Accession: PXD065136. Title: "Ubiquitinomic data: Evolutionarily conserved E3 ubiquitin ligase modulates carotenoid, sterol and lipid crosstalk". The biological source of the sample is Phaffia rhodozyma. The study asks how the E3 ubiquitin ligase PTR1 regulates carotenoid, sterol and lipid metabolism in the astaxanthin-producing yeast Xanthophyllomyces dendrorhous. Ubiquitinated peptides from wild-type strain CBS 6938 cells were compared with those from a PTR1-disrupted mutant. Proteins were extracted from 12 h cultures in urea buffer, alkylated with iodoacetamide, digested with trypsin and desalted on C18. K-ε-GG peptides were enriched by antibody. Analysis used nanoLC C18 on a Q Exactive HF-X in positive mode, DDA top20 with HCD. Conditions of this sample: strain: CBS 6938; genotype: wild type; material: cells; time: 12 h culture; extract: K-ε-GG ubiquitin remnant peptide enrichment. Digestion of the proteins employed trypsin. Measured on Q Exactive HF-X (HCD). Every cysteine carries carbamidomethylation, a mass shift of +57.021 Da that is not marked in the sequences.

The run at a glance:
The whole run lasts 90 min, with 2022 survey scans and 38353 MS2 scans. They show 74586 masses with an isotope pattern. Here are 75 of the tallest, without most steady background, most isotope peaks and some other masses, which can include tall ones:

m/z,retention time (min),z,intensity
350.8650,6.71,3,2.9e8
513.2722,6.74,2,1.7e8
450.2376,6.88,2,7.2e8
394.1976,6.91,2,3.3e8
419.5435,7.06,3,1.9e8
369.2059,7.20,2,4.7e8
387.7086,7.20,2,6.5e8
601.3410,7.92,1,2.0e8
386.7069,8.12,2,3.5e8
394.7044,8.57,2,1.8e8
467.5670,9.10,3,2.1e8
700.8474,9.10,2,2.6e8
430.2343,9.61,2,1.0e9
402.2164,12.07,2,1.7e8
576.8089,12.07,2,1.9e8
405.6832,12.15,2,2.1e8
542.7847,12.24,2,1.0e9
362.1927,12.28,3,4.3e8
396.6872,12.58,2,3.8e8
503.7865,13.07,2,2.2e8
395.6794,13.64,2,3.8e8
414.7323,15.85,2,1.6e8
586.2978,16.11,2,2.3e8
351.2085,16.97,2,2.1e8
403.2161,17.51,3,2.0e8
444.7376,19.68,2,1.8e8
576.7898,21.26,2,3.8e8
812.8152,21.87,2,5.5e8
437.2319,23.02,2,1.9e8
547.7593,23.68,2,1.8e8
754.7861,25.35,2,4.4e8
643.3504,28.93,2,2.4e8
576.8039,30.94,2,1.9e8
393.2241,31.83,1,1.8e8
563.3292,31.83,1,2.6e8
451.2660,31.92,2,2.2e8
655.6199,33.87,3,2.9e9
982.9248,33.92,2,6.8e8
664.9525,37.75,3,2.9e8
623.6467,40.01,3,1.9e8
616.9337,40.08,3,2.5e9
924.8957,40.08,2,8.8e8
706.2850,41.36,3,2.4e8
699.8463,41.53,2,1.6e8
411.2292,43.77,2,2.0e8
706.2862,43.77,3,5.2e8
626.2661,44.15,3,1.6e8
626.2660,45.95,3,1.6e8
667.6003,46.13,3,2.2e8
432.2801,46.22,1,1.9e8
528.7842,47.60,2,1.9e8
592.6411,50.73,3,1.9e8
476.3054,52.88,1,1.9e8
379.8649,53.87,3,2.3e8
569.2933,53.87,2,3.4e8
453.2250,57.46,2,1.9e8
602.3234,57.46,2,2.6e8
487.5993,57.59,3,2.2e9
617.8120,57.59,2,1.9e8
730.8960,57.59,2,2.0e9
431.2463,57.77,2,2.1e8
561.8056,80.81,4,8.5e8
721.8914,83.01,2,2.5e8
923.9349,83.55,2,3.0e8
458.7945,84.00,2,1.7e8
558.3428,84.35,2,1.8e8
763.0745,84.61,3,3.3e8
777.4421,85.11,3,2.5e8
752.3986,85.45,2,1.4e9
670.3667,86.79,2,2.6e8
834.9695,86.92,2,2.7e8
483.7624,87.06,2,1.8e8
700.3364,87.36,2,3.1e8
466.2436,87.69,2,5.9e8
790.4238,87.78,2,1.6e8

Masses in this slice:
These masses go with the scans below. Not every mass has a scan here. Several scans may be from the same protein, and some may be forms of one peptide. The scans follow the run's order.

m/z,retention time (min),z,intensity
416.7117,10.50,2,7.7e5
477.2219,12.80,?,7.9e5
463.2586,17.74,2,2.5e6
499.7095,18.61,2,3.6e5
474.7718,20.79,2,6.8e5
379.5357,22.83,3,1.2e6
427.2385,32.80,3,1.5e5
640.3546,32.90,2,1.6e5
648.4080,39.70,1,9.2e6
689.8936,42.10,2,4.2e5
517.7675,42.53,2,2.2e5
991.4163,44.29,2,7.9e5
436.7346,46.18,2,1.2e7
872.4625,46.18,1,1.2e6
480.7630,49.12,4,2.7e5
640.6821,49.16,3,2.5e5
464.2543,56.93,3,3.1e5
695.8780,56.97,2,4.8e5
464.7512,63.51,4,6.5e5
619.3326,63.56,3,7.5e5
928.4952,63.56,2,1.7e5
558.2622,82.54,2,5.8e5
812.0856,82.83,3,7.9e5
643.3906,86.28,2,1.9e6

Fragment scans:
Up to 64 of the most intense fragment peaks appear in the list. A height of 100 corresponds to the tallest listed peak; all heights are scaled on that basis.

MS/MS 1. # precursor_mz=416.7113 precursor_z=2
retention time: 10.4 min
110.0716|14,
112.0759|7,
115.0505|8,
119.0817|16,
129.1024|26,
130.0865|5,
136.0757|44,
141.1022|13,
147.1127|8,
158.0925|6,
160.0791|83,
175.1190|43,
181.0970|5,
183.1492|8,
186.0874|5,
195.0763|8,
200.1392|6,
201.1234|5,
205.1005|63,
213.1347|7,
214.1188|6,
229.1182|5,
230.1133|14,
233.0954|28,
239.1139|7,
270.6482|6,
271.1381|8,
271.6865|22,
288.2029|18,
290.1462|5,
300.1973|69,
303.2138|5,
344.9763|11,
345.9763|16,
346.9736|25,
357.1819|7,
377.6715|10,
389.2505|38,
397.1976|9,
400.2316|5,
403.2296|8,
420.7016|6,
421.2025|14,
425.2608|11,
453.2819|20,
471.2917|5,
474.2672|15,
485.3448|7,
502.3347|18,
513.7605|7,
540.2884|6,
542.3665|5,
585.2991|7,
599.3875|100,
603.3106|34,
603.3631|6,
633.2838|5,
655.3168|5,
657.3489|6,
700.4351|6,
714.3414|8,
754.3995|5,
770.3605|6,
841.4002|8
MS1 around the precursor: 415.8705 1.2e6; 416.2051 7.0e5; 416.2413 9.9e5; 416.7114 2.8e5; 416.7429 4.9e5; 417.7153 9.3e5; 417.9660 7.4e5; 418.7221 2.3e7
Interpreted peaks: 175.1190 y(1), 290.1462 y(2), 403.2296 y(3), 474.2672 y(4), 603.3106 y(5), 230.1133 b(2), 158.0925 y(1)-NH3, 585.2991 y(5)-H2O, 714.3414 y(6)-NH3, 357.1819 y(6)-H2O²⁺
Suggested sequence: TQEAIDR (confidence 90%)

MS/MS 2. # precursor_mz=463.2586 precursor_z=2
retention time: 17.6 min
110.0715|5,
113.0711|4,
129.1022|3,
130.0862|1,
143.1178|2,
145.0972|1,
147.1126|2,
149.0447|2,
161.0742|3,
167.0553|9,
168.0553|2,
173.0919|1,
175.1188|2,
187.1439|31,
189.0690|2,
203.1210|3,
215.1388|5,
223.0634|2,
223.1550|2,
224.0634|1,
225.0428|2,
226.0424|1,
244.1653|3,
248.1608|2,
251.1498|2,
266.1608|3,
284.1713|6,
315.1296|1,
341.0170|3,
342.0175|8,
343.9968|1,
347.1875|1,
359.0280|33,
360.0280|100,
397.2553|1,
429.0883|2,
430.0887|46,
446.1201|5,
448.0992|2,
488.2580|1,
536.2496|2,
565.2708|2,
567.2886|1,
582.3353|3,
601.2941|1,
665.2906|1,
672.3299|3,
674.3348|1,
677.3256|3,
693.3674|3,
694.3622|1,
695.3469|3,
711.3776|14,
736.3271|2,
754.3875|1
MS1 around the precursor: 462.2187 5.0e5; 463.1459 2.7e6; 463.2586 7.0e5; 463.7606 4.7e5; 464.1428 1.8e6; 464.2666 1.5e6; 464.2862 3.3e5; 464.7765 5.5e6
Interpreted peaks: 147.1126 y(1), 284.1713 y(2), 397.2553 y(3), 582.3353 y(5), 711.3776 y(6), 215.1388 b(2), 129.1022 y(1)-H2O, 130.0862 y(1)-NH3, 266.1608 y(2)-H2O, 693.3674 y(6)-H2O, 347.1875 y(6)-H2O²⁺, 187.1439 a(2), 315.1296 int(ENA), 110.0715 immonium H
Suggested sequence: TIENAIHK (confidence 99%)

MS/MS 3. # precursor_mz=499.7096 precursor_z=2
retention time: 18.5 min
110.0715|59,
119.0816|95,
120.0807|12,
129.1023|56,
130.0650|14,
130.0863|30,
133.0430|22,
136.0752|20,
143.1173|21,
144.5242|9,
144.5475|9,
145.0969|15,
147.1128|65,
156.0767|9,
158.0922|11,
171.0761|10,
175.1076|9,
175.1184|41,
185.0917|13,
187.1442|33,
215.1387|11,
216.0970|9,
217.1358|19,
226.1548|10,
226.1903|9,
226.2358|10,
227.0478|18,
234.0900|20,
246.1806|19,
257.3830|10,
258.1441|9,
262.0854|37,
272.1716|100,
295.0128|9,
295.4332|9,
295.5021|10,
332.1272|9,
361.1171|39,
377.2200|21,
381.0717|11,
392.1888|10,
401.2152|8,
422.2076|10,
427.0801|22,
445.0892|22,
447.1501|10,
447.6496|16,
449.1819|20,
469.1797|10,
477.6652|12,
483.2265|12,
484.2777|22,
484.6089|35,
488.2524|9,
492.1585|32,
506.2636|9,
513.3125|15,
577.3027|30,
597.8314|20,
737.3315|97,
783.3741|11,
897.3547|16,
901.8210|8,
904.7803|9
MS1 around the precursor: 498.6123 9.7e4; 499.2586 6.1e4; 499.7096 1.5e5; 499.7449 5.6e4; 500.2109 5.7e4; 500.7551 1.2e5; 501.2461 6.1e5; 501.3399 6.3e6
Interpreted peaks: 147.1128 y(1), 246.1806 y(2), 377.2200 y(3), 506.2636 y(4), 577.3027 y(5), 737.3315 y(6), 897.3547 y(7), 449.1819 y(7)²⁺, 262.0854 b(2), 129.1023 y(1)-H2O, 130.0863 y(1)-NH3, 488.2524 y(4)-H2O, 234.0900 a(2), 332.1272 int(AEM), 361.1171 int(CAE), 492.1585 int(CAEM), 133.0430 immonium C(cam)
Suggested sequence: TCCAEMVK (confidence 99%)

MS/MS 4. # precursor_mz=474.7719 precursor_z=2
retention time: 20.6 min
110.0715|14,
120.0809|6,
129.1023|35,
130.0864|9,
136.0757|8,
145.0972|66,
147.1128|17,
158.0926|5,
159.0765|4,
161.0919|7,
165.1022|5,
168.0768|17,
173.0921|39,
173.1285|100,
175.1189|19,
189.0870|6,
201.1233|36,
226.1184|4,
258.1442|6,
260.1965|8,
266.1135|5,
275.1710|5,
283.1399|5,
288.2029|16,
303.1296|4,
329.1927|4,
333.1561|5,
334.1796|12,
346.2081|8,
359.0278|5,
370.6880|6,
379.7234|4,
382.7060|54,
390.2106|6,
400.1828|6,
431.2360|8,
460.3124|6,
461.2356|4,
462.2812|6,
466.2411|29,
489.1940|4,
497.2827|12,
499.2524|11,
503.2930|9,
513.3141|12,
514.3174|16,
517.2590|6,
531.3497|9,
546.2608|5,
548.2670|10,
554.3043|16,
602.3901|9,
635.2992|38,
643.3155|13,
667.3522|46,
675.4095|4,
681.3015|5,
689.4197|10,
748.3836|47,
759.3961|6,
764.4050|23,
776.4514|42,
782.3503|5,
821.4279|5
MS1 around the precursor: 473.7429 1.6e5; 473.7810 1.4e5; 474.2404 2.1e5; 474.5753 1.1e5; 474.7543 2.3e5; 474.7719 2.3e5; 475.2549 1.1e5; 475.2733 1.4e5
Interpreted peaks: 147.1128 y(1), 260.1965 y(2), 460.3124 y(4), 531.3497 y(5), 602.3901 y(6), 689.4197 y(7), 776.4514 y(8), 173.0921 b(2), 129.1023 y(1)-H2O, 130.0864 y(1)-NH3, 379.7234 y(8)-H2O²⁺, 400.1828 b(5)-H2O, 145.0972 a(2)
Suggested sequence: TASSAATVIK (confidence 99%)

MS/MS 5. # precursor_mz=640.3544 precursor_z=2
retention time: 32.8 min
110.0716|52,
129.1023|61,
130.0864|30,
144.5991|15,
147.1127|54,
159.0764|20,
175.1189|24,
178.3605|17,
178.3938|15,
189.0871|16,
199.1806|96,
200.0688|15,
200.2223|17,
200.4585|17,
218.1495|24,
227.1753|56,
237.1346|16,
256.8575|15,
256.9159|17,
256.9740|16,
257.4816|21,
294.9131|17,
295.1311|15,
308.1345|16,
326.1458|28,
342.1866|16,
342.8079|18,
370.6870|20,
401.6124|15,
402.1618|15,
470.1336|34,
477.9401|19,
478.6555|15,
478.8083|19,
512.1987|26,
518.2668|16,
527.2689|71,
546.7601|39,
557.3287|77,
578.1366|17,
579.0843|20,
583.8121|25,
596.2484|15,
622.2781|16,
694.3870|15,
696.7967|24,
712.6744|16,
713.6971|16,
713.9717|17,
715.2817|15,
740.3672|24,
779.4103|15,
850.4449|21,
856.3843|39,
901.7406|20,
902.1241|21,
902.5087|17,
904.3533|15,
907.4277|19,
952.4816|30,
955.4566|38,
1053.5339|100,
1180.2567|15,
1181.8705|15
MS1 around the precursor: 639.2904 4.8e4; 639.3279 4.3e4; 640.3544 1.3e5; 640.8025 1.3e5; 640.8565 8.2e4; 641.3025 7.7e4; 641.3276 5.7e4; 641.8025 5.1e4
Interpreted peaks: 147.1127 y(1), 218.1495 y(2), 557.3287 y(5), 694.3870 y(6), 952.4816 y(9), 1053.5339 y(10), 527.2689 y(10)²⁺, 583.8121 y(11)²⁺, 227.1753 b(2), 129.1023 y(1)-H2O, 130.0864 y(1)-NH3, 518.2668 y(10)-H2O²⁺, 199.1806 a(2), 110.0716 immonium H
Suggested sequence: LLTGNSHPELAK (confidence 99%)

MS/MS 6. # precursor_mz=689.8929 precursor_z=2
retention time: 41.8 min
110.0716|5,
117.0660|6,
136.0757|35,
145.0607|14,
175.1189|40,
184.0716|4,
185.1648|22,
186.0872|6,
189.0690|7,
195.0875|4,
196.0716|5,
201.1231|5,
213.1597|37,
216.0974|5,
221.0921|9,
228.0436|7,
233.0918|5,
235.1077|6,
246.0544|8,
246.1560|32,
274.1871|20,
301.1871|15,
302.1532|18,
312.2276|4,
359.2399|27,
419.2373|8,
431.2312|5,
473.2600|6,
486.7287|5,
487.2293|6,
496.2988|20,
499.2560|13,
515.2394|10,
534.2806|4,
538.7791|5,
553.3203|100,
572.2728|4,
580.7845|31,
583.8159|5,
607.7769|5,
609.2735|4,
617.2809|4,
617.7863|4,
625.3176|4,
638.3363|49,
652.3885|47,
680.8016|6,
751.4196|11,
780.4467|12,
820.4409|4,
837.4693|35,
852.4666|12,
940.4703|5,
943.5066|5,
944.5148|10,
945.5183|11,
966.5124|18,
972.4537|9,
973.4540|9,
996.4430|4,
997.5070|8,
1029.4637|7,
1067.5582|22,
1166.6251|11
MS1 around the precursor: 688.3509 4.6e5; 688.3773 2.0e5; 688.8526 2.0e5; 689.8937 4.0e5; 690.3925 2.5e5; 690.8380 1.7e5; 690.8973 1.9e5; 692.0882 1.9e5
Interpreted peaks: 175.1189 y(1), 638.3363 y(5), 751.4196 y(6), 852.4666 y(7), 966.5124 y(8), 1067.5582 y(9), 534.2806 y(9)²⁺, 1166.6251 y(10), 583.8159 y(10)²⁺, 213.1597 b(2), 312.2276 b(3), 185.1648 a(2), 110.0716 immonium H
Suggested sequence: LVVTNTLPQTHR (confidence 99%)

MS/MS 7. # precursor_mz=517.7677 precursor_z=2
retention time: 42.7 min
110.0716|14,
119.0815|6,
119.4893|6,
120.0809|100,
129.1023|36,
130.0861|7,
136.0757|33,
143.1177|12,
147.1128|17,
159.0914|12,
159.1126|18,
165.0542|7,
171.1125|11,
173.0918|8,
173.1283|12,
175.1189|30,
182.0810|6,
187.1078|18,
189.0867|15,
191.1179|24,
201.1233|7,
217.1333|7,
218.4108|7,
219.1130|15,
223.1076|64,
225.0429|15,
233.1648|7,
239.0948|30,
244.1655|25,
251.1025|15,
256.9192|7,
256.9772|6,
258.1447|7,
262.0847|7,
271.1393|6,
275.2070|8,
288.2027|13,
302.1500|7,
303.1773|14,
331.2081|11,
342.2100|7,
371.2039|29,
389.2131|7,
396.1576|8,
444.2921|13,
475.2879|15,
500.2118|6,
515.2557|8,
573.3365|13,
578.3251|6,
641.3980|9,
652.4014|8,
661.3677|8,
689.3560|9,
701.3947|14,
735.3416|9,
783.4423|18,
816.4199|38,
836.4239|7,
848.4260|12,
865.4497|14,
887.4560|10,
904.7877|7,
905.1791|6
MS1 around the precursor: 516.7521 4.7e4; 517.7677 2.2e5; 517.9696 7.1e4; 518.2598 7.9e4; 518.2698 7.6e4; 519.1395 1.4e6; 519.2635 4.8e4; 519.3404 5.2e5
Interpreted peaks: 175.1189 y(1), 331.2081 y(3), 444.2921 y(4), 573.3365 y(5), 701.3947 y(6), 816.4199 y(7), 887.4560 y(8), 219.1130 b(2), 191.1179 a(2), 120.0809 immonium F
Suggested sequence: FADQEIGVR (confidence 99%)

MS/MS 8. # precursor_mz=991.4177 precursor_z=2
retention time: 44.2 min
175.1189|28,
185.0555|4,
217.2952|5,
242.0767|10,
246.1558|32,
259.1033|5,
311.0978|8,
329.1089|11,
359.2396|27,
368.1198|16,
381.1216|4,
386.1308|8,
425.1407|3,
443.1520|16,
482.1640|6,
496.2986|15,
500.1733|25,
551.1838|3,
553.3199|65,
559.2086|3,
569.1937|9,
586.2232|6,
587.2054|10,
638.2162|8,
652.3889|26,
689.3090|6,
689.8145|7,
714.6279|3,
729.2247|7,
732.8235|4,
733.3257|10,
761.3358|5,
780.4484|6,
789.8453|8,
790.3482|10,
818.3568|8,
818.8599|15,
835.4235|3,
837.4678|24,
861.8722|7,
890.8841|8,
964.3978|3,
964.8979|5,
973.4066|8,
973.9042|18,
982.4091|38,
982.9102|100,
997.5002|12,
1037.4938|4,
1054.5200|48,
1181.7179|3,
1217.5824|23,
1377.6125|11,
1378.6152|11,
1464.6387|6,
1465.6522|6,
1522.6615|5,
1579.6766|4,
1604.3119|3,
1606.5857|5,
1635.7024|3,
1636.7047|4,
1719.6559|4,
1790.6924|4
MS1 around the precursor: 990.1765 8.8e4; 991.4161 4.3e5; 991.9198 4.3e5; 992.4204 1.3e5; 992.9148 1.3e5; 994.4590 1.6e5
Interpreted peaks: none
Suggested sequence: no confident match

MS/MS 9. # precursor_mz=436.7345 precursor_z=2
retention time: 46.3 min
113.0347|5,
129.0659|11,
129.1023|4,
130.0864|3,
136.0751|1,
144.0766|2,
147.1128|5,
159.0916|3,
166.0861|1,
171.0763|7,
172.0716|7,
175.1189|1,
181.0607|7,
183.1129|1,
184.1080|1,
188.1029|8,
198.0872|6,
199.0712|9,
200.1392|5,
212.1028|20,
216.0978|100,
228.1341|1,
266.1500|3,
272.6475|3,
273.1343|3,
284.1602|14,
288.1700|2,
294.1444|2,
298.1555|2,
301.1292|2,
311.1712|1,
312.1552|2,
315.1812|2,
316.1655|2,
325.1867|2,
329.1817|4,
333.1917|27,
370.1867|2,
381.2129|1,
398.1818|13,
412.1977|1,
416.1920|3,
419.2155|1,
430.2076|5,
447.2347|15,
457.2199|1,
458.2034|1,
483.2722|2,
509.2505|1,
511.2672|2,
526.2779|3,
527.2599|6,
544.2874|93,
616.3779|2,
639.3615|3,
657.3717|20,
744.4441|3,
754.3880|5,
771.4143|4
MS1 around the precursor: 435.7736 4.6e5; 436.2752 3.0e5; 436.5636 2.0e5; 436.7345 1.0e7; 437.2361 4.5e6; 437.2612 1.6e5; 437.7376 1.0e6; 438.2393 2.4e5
Interpreted peaks: 147.1128 y(1), 333.1917 y(2), 447.2347 y(3), 544.2874 y(4), 272.6475 y(4)²⁺, 657.3717 y(5), 771.4143 y(6), 216.0978 b(2), 329.1817 b(3), 129.1023 y(1)-H2O, 130.0864 y(1)-NH3, 315.1812 y(2)-H2O, 316.1655 y(2)-NH3, 430.2076 y(3)-NH3, 526.2779 y(4)-H2O, 527.2599 y(4)-NH3, 754.3880 y(6)-NH3, 198.0872 b(2)-H2O, 199.0712 b(2)-NH3, 311.1712 b(3)-H2O, 312.1552 b(3)-NH3, 188.1029 a(2), 184.1080 int(PN-CO), 200.1392 int(NI-CO), 212.1028 int(PN), 228.1341 int(NI), 273.1343 int(NW-CO), 301.1292 int(NW), 325.1867 int(NIP), 398.1818 int(PNW), 511.2672 int(IPNW), 159.0916 immonium W
Suggested sequence: TNIPNWK (confidence 99%)

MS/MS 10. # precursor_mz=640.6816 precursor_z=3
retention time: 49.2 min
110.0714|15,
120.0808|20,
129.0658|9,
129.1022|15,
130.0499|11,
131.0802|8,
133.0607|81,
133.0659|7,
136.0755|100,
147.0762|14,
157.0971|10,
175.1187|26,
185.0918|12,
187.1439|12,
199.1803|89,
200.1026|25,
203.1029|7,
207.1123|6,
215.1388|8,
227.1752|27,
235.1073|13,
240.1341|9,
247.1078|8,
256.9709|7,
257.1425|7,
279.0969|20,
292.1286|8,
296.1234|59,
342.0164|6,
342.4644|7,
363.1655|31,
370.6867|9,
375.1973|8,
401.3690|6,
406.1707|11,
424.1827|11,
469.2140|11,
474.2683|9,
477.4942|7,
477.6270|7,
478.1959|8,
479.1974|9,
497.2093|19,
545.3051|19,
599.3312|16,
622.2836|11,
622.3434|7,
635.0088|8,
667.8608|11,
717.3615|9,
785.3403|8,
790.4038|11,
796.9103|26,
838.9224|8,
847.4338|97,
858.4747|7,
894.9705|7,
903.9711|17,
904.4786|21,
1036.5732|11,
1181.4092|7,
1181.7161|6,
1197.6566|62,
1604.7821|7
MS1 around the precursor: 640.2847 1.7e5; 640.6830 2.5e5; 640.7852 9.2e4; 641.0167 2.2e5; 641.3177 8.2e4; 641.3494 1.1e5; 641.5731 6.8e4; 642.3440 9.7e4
Compared with scan 5, the neutral mass is about 640.33 Da heavier. Shared peaks include scan 5's b(2). Shifted by that mass, divided by the ion's charge: that scan's y(2) to 858.4747 (y(7) here), y(5) to 1197.6566 (y(10) here), y(10)²⁺ to 847.4338 (y(15)²⁺ here), y(11)²⁺ to 903.9711 (y(16)²⁺ here).
Interpreted peaks: 175.1187 y(1), 375.1973 y(3), 474.2683 y(4), 545.3051 y(5), 858.4747 y(7), 1197.6566 y(10), 599.3312 y(10)²⁺, 667.8608 y(11)²⁺, 796.9103 y(14)²⁺, 847.4338 y(15)²⁺, 903.9711 y(16)²⁺, 227.1752 b(2), 838.9224 y(15)-NH3²⁺, 894.9705 y(16)-H2O²⁺, 199.1803 a(2), 635.0088 precursor-NH3³⁺, 110.0714 immonium H, 904.4786 y(16)²⁺ iso1
Suggested sequence: LLTGNSHPELAK[GG]AVAER (confidence 99%)

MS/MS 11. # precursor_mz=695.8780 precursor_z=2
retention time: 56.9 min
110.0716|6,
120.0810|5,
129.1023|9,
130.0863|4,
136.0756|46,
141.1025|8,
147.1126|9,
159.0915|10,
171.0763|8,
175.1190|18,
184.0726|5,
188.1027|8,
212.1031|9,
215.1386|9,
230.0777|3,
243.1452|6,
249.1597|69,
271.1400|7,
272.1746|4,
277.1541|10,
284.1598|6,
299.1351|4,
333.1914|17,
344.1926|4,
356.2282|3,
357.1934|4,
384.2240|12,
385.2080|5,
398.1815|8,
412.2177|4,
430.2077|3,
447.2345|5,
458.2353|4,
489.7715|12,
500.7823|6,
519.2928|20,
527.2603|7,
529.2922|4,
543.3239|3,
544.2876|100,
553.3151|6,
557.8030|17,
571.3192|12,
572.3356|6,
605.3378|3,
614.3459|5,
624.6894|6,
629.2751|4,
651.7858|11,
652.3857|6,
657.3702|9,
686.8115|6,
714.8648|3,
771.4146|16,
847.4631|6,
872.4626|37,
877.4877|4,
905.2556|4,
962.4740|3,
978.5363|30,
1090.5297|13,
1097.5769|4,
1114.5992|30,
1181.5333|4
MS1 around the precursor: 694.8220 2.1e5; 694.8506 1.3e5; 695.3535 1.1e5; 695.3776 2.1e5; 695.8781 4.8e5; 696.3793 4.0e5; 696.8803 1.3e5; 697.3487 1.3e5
Against scan 9, the neutral mass is about 518.29 Da heavier. Shared peaks include scan 9's y(1), y(2), y(3), y(4), y(5) and y(6). Moved by the same mass: that scan's b(3) to 847.4631 (b(6) here).
Interpreted peaks: 147.1126 y(1), 333.1914 y(2), 447.2345 y(3), 544.2876 y(4), 657.3702 y(5), 771.4146 y(6), 872.4626 y(7), 1114.5992 y(8), 557.8030 y(8)²⁺, 614.3459 y(9)²⁺, 277.1541 b(2), 519.2928 b(3), 847.4631 b(6), 129.1023 y(1)-H2O, 130.0863 y(1)-NH3, 430.2077 y(3)-NH3, 527.2603 y(4)-NH3, 1097.5769 y(8)-NH3, 605.3378 y(9)-H2O²⁺, 249.1597 a(2), 212.1031 int(PN), 344.1926 int(K[GG]T), 356.2282 int(IK[GG]), 398.1815 int(PNW), 458.2353 int(K[GG]TN), 571.3192 int(IK[GG]TN), 136.0756 immonium Y, 159.0915 immonium W
Suggested sequence: YIK[GG]TNIPNWK (confidence 99%)

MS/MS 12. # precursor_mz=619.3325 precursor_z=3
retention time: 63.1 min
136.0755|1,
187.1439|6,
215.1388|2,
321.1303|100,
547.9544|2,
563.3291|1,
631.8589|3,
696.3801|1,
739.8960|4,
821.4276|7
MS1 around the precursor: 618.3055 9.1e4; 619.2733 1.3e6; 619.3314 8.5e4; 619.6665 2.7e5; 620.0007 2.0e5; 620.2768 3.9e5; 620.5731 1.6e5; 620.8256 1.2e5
Interpreted peaks: 563.3291 y(10)²⁺, 631.8589 y(11)²⁺, 696.3801 y(12)²⁺, 739.8960 y(13)²⁺, 821.4276 y(14)²⁺, 547.9544 y(14)³⁺, 215.1388 b(2), 187.1439 a(2), 136.0755 immonium Y
Suggested sequence: TLYSEHFVPRPPTVGR (confidence 90%)

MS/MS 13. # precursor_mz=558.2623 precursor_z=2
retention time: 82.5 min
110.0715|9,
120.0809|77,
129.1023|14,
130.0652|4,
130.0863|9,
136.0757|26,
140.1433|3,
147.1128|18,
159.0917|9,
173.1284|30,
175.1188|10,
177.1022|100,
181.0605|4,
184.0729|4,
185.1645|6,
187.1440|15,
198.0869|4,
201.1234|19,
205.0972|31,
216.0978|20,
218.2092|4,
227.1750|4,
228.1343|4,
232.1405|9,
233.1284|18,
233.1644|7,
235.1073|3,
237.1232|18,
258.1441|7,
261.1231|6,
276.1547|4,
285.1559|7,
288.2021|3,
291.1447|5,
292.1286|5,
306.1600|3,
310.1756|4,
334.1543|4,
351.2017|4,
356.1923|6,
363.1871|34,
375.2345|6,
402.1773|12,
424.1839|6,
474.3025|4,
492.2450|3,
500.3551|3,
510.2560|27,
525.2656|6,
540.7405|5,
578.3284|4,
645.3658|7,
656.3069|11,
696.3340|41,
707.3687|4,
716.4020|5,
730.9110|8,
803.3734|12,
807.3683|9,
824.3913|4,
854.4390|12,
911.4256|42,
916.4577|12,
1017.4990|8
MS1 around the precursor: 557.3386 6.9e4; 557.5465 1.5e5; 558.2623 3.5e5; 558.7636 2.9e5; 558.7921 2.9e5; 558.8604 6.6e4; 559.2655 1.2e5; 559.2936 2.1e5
Interpreted peaks: 147.1128 y(1), 276.1547 y(2), 363.1871 y(3), 510.2560 y(4), 696.3340 y(5), 824.3913 y(6), 911.4256 y(7), 205.0972 b(2), 292.1286 b(3), 129.1023 y(1)-H2O, 130.0863 y(1)-NH3, 258.1441 y(2)-H2O, 492.2450 y(4)-H2O, 807.3683 y(6)-NH3, 402.1773 b(4)-H2O, 177.1022 a(2), 198.0869 int(SQ-H2O), 216.0978 int(SQ), 235.1073 int(FS), 306.1600 int(WF-CO), 334.1543 int(WF), 120.0809 immonium F, 159.0917 immonium W
Suggested sequence: GFSQWFSEK (confidence 99%)

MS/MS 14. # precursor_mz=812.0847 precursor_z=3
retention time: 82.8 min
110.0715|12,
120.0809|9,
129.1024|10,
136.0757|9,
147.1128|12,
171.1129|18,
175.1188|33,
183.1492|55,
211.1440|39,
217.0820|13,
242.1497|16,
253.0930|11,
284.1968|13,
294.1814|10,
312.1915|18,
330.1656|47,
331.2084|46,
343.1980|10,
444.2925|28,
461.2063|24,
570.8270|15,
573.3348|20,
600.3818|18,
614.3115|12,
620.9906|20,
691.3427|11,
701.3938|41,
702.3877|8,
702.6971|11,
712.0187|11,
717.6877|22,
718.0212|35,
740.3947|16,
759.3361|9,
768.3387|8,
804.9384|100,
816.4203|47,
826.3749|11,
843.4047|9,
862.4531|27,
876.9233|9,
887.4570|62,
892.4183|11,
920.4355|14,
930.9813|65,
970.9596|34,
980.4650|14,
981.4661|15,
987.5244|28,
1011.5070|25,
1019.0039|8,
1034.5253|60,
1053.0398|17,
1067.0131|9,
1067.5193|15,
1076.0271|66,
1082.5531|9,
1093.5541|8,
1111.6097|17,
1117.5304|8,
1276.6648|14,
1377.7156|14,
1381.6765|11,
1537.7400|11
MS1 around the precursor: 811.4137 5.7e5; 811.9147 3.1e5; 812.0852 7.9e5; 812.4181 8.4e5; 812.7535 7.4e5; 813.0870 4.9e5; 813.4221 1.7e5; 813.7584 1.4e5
Compared with scan 7, the neutral mass is about 1399.71 Da heavier. Recurring here: scan 7's y(1), y(3), y(4), y(5), y(6), y(7) and y(8).
Interpreted peaks: 175.1188 y(1), 331.2084 y(3), 444.2925 y(4), 573.3348 y(5), 701.3938 y(6), 816.4203 y(7), 887.4570 y(8), 1034.5253 y(9), 1276.6648 y(10), 1377.7156 y(11), 1537.7400 y(12), 876.9233 y(14)²⁺, 920.4355 y(15)²⁺, 970.9596 y(16)²⁺, 1076.0271 y(18)²⁺, 717.6877 y(18)³⁺, 171.1129 b(2), 284.1968 b(3), 1067.0131 y(18)-H2O²⁺, 1067.5193 y(18)-NH3²⁺, 183.1492 int(IP-CO), 211.1440 int(IP), 294.1814 int(PLT-H2O), 312.1915 int(PLT), 614.3115 int(PLTSSQ), 120.0809 immonium F, 718.0212 y(18)³⁺ iso1
Suggested sequence: LGIPLTSSQCTK[GG]FADQEIGVR (confidence 99%)

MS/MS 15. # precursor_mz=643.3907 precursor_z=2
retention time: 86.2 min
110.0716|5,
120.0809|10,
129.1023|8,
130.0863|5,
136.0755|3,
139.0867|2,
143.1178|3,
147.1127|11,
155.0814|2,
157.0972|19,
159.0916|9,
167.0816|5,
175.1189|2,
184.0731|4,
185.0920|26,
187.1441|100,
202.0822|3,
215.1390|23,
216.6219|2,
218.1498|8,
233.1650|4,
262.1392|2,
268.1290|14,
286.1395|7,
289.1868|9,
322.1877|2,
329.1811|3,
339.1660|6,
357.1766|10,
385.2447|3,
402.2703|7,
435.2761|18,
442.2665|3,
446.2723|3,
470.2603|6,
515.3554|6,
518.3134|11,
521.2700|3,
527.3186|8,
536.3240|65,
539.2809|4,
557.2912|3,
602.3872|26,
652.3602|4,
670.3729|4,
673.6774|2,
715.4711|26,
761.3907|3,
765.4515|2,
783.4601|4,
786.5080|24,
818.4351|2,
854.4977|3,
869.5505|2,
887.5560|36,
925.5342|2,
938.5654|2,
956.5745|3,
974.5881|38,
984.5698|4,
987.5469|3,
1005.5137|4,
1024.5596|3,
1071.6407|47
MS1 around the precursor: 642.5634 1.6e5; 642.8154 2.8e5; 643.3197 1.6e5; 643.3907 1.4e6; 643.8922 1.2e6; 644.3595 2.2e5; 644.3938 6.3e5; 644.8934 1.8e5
Interpreted peaks: 147.1127 y(1), 218.1498 y(2), 289.1868 y(3), 402.2703 y(4), 515.3554 y(5), 602.3872 y(6), 715.4711 y(7), 786.5080 y(8), 887.5560 y(9), 974.5881 y(10), 1071.6407 y(11), 536.3240 y(11)²⁺, 215.1390 b(2), 129.1023 y(1)-H2O, 130.0863 y(1)-NH3, 385.2447 y(4)-NH3, 869.5505 y(9)-H2O, 435.2761 y(9)-H2O²⁺, 956.5745 y(10)-H2O, 527.3186 y(11)-H2O²⁺, 187.1441 a(2), 157.0972 int(PS-CO), 167.0816 int(PS-H2O), 185.0920 int(PS), 268.1290 int(PST-H2O), 286.1395 int(PST), 357.1766 int(PSTA), 470.2603 int(PSTAL), 557.2912 int(PSTALS)
Suggested sequence: TLPSTALSLLAAK (confidence 99%)

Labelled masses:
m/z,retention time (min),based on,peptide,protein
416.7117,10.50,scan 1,TQEAIDR,Ribosome recycling factor domain (A0A0F7SI28)
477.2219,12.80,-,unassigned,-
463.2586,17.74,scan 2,TIENAIHK,Ribosome recycling factor domain (A0A0F7SI28)
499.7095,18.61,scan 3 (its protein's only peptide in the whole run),TCCAEMVK,Queuine tRNA-ribosyltransferase catalytic subunit 1 (A0A0F7SM57) (rests on one peptide)
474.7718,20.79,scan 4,TASSAATVIK,PAN3
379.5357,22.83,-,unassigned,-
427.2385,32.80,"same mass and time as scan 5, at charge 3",LLTGNSHPELAK,ribose-phosphate diphosphokinase (A0A0F7SS34)
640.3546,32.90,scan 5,LLTGNSHPELAK,ribose-phosphate diphosphokinase (A0A0F7SS34)
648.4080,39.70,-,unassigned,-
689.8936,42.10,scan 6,LVVTNTLPQTHR,ribose-phosphate diphosphokinase (A0A0F7SS34)
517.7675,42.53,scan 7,FADQEIGVR,ribose-phosphate diphosphokinase (A0A0F7SS34)
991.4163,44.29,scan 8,unassigned,-
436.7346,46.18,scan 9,TNIPNWK,ribose-phosphate diphosphokinase (A0A0F7SS34)
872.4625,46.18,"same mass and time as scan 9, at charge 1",TNIPNWK,ribose-phosphate diphosphokinase (A0A0F7SS34)
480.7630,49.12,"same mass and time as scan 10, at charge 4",LLTGNSHPELAK[GG]AVAER,ribose-phosphate diphosphokinase (A0A0F7SS34)
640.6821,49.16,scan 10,LLTGNSHPELAK[GG]AVAER,ribose-phosphate diphosphokinase (A0A0F7SS34)
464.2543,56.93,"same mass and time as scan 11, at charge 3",YIK[GG]TNIPNWK,ribose-phosphate diphosphokinase (A0A0F7SS34)
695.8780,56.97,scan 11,YIK[GG]TNIPNWK,ribose-phosphate diphosphokinase (A0A0F7SS34)
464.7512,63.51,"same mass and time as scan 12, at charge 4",TLYSEHFVPRPPTVGR,PAN3
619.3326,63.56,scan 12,TLYSEHFVPRPPTVGR,PAN3
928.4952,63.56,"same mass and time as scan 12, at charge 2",TLYSEHFVPRPPTVGR,PAN3
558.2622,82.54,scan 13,GFSQWFSEK,Ribosome recycling factor domain (A0A0F7SI28)
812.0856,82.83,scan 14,LGIPLTSSQCTK[GG]FADQEIGVR,ribose-phosphate diphosphokinase (A0A0F7SS34)
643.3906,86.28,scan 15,TLPSTALSLLAAK,PAN3

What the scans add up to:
- Scans 1, 2 and 13: 3 peptides of Ribosome recycling factor domain (A0A0F7SI28, Phaffia rhodozyma). These scans cover residues 120-135 and 186-193 of its 281 residues.
- Scans 4, 12 and 15: 3 peptides of PAN2-PAN3 deadenylation complex subunit PAN3 (PAN3, A0A0F7SYP4, Phaffia rhodozyma). These scans cover residues 88-100, 109-118 and 404-419 of its 695 residues.
- Scans 5, 6, 7, 9, 10, 11 and 14: 7 peptides of ribose-phosphate diphosphokinase (A0A0F7SS34, Phaffia rhodozyma). These scans cover residues 39-76, 188-197 and 323-334 of its 374 residues.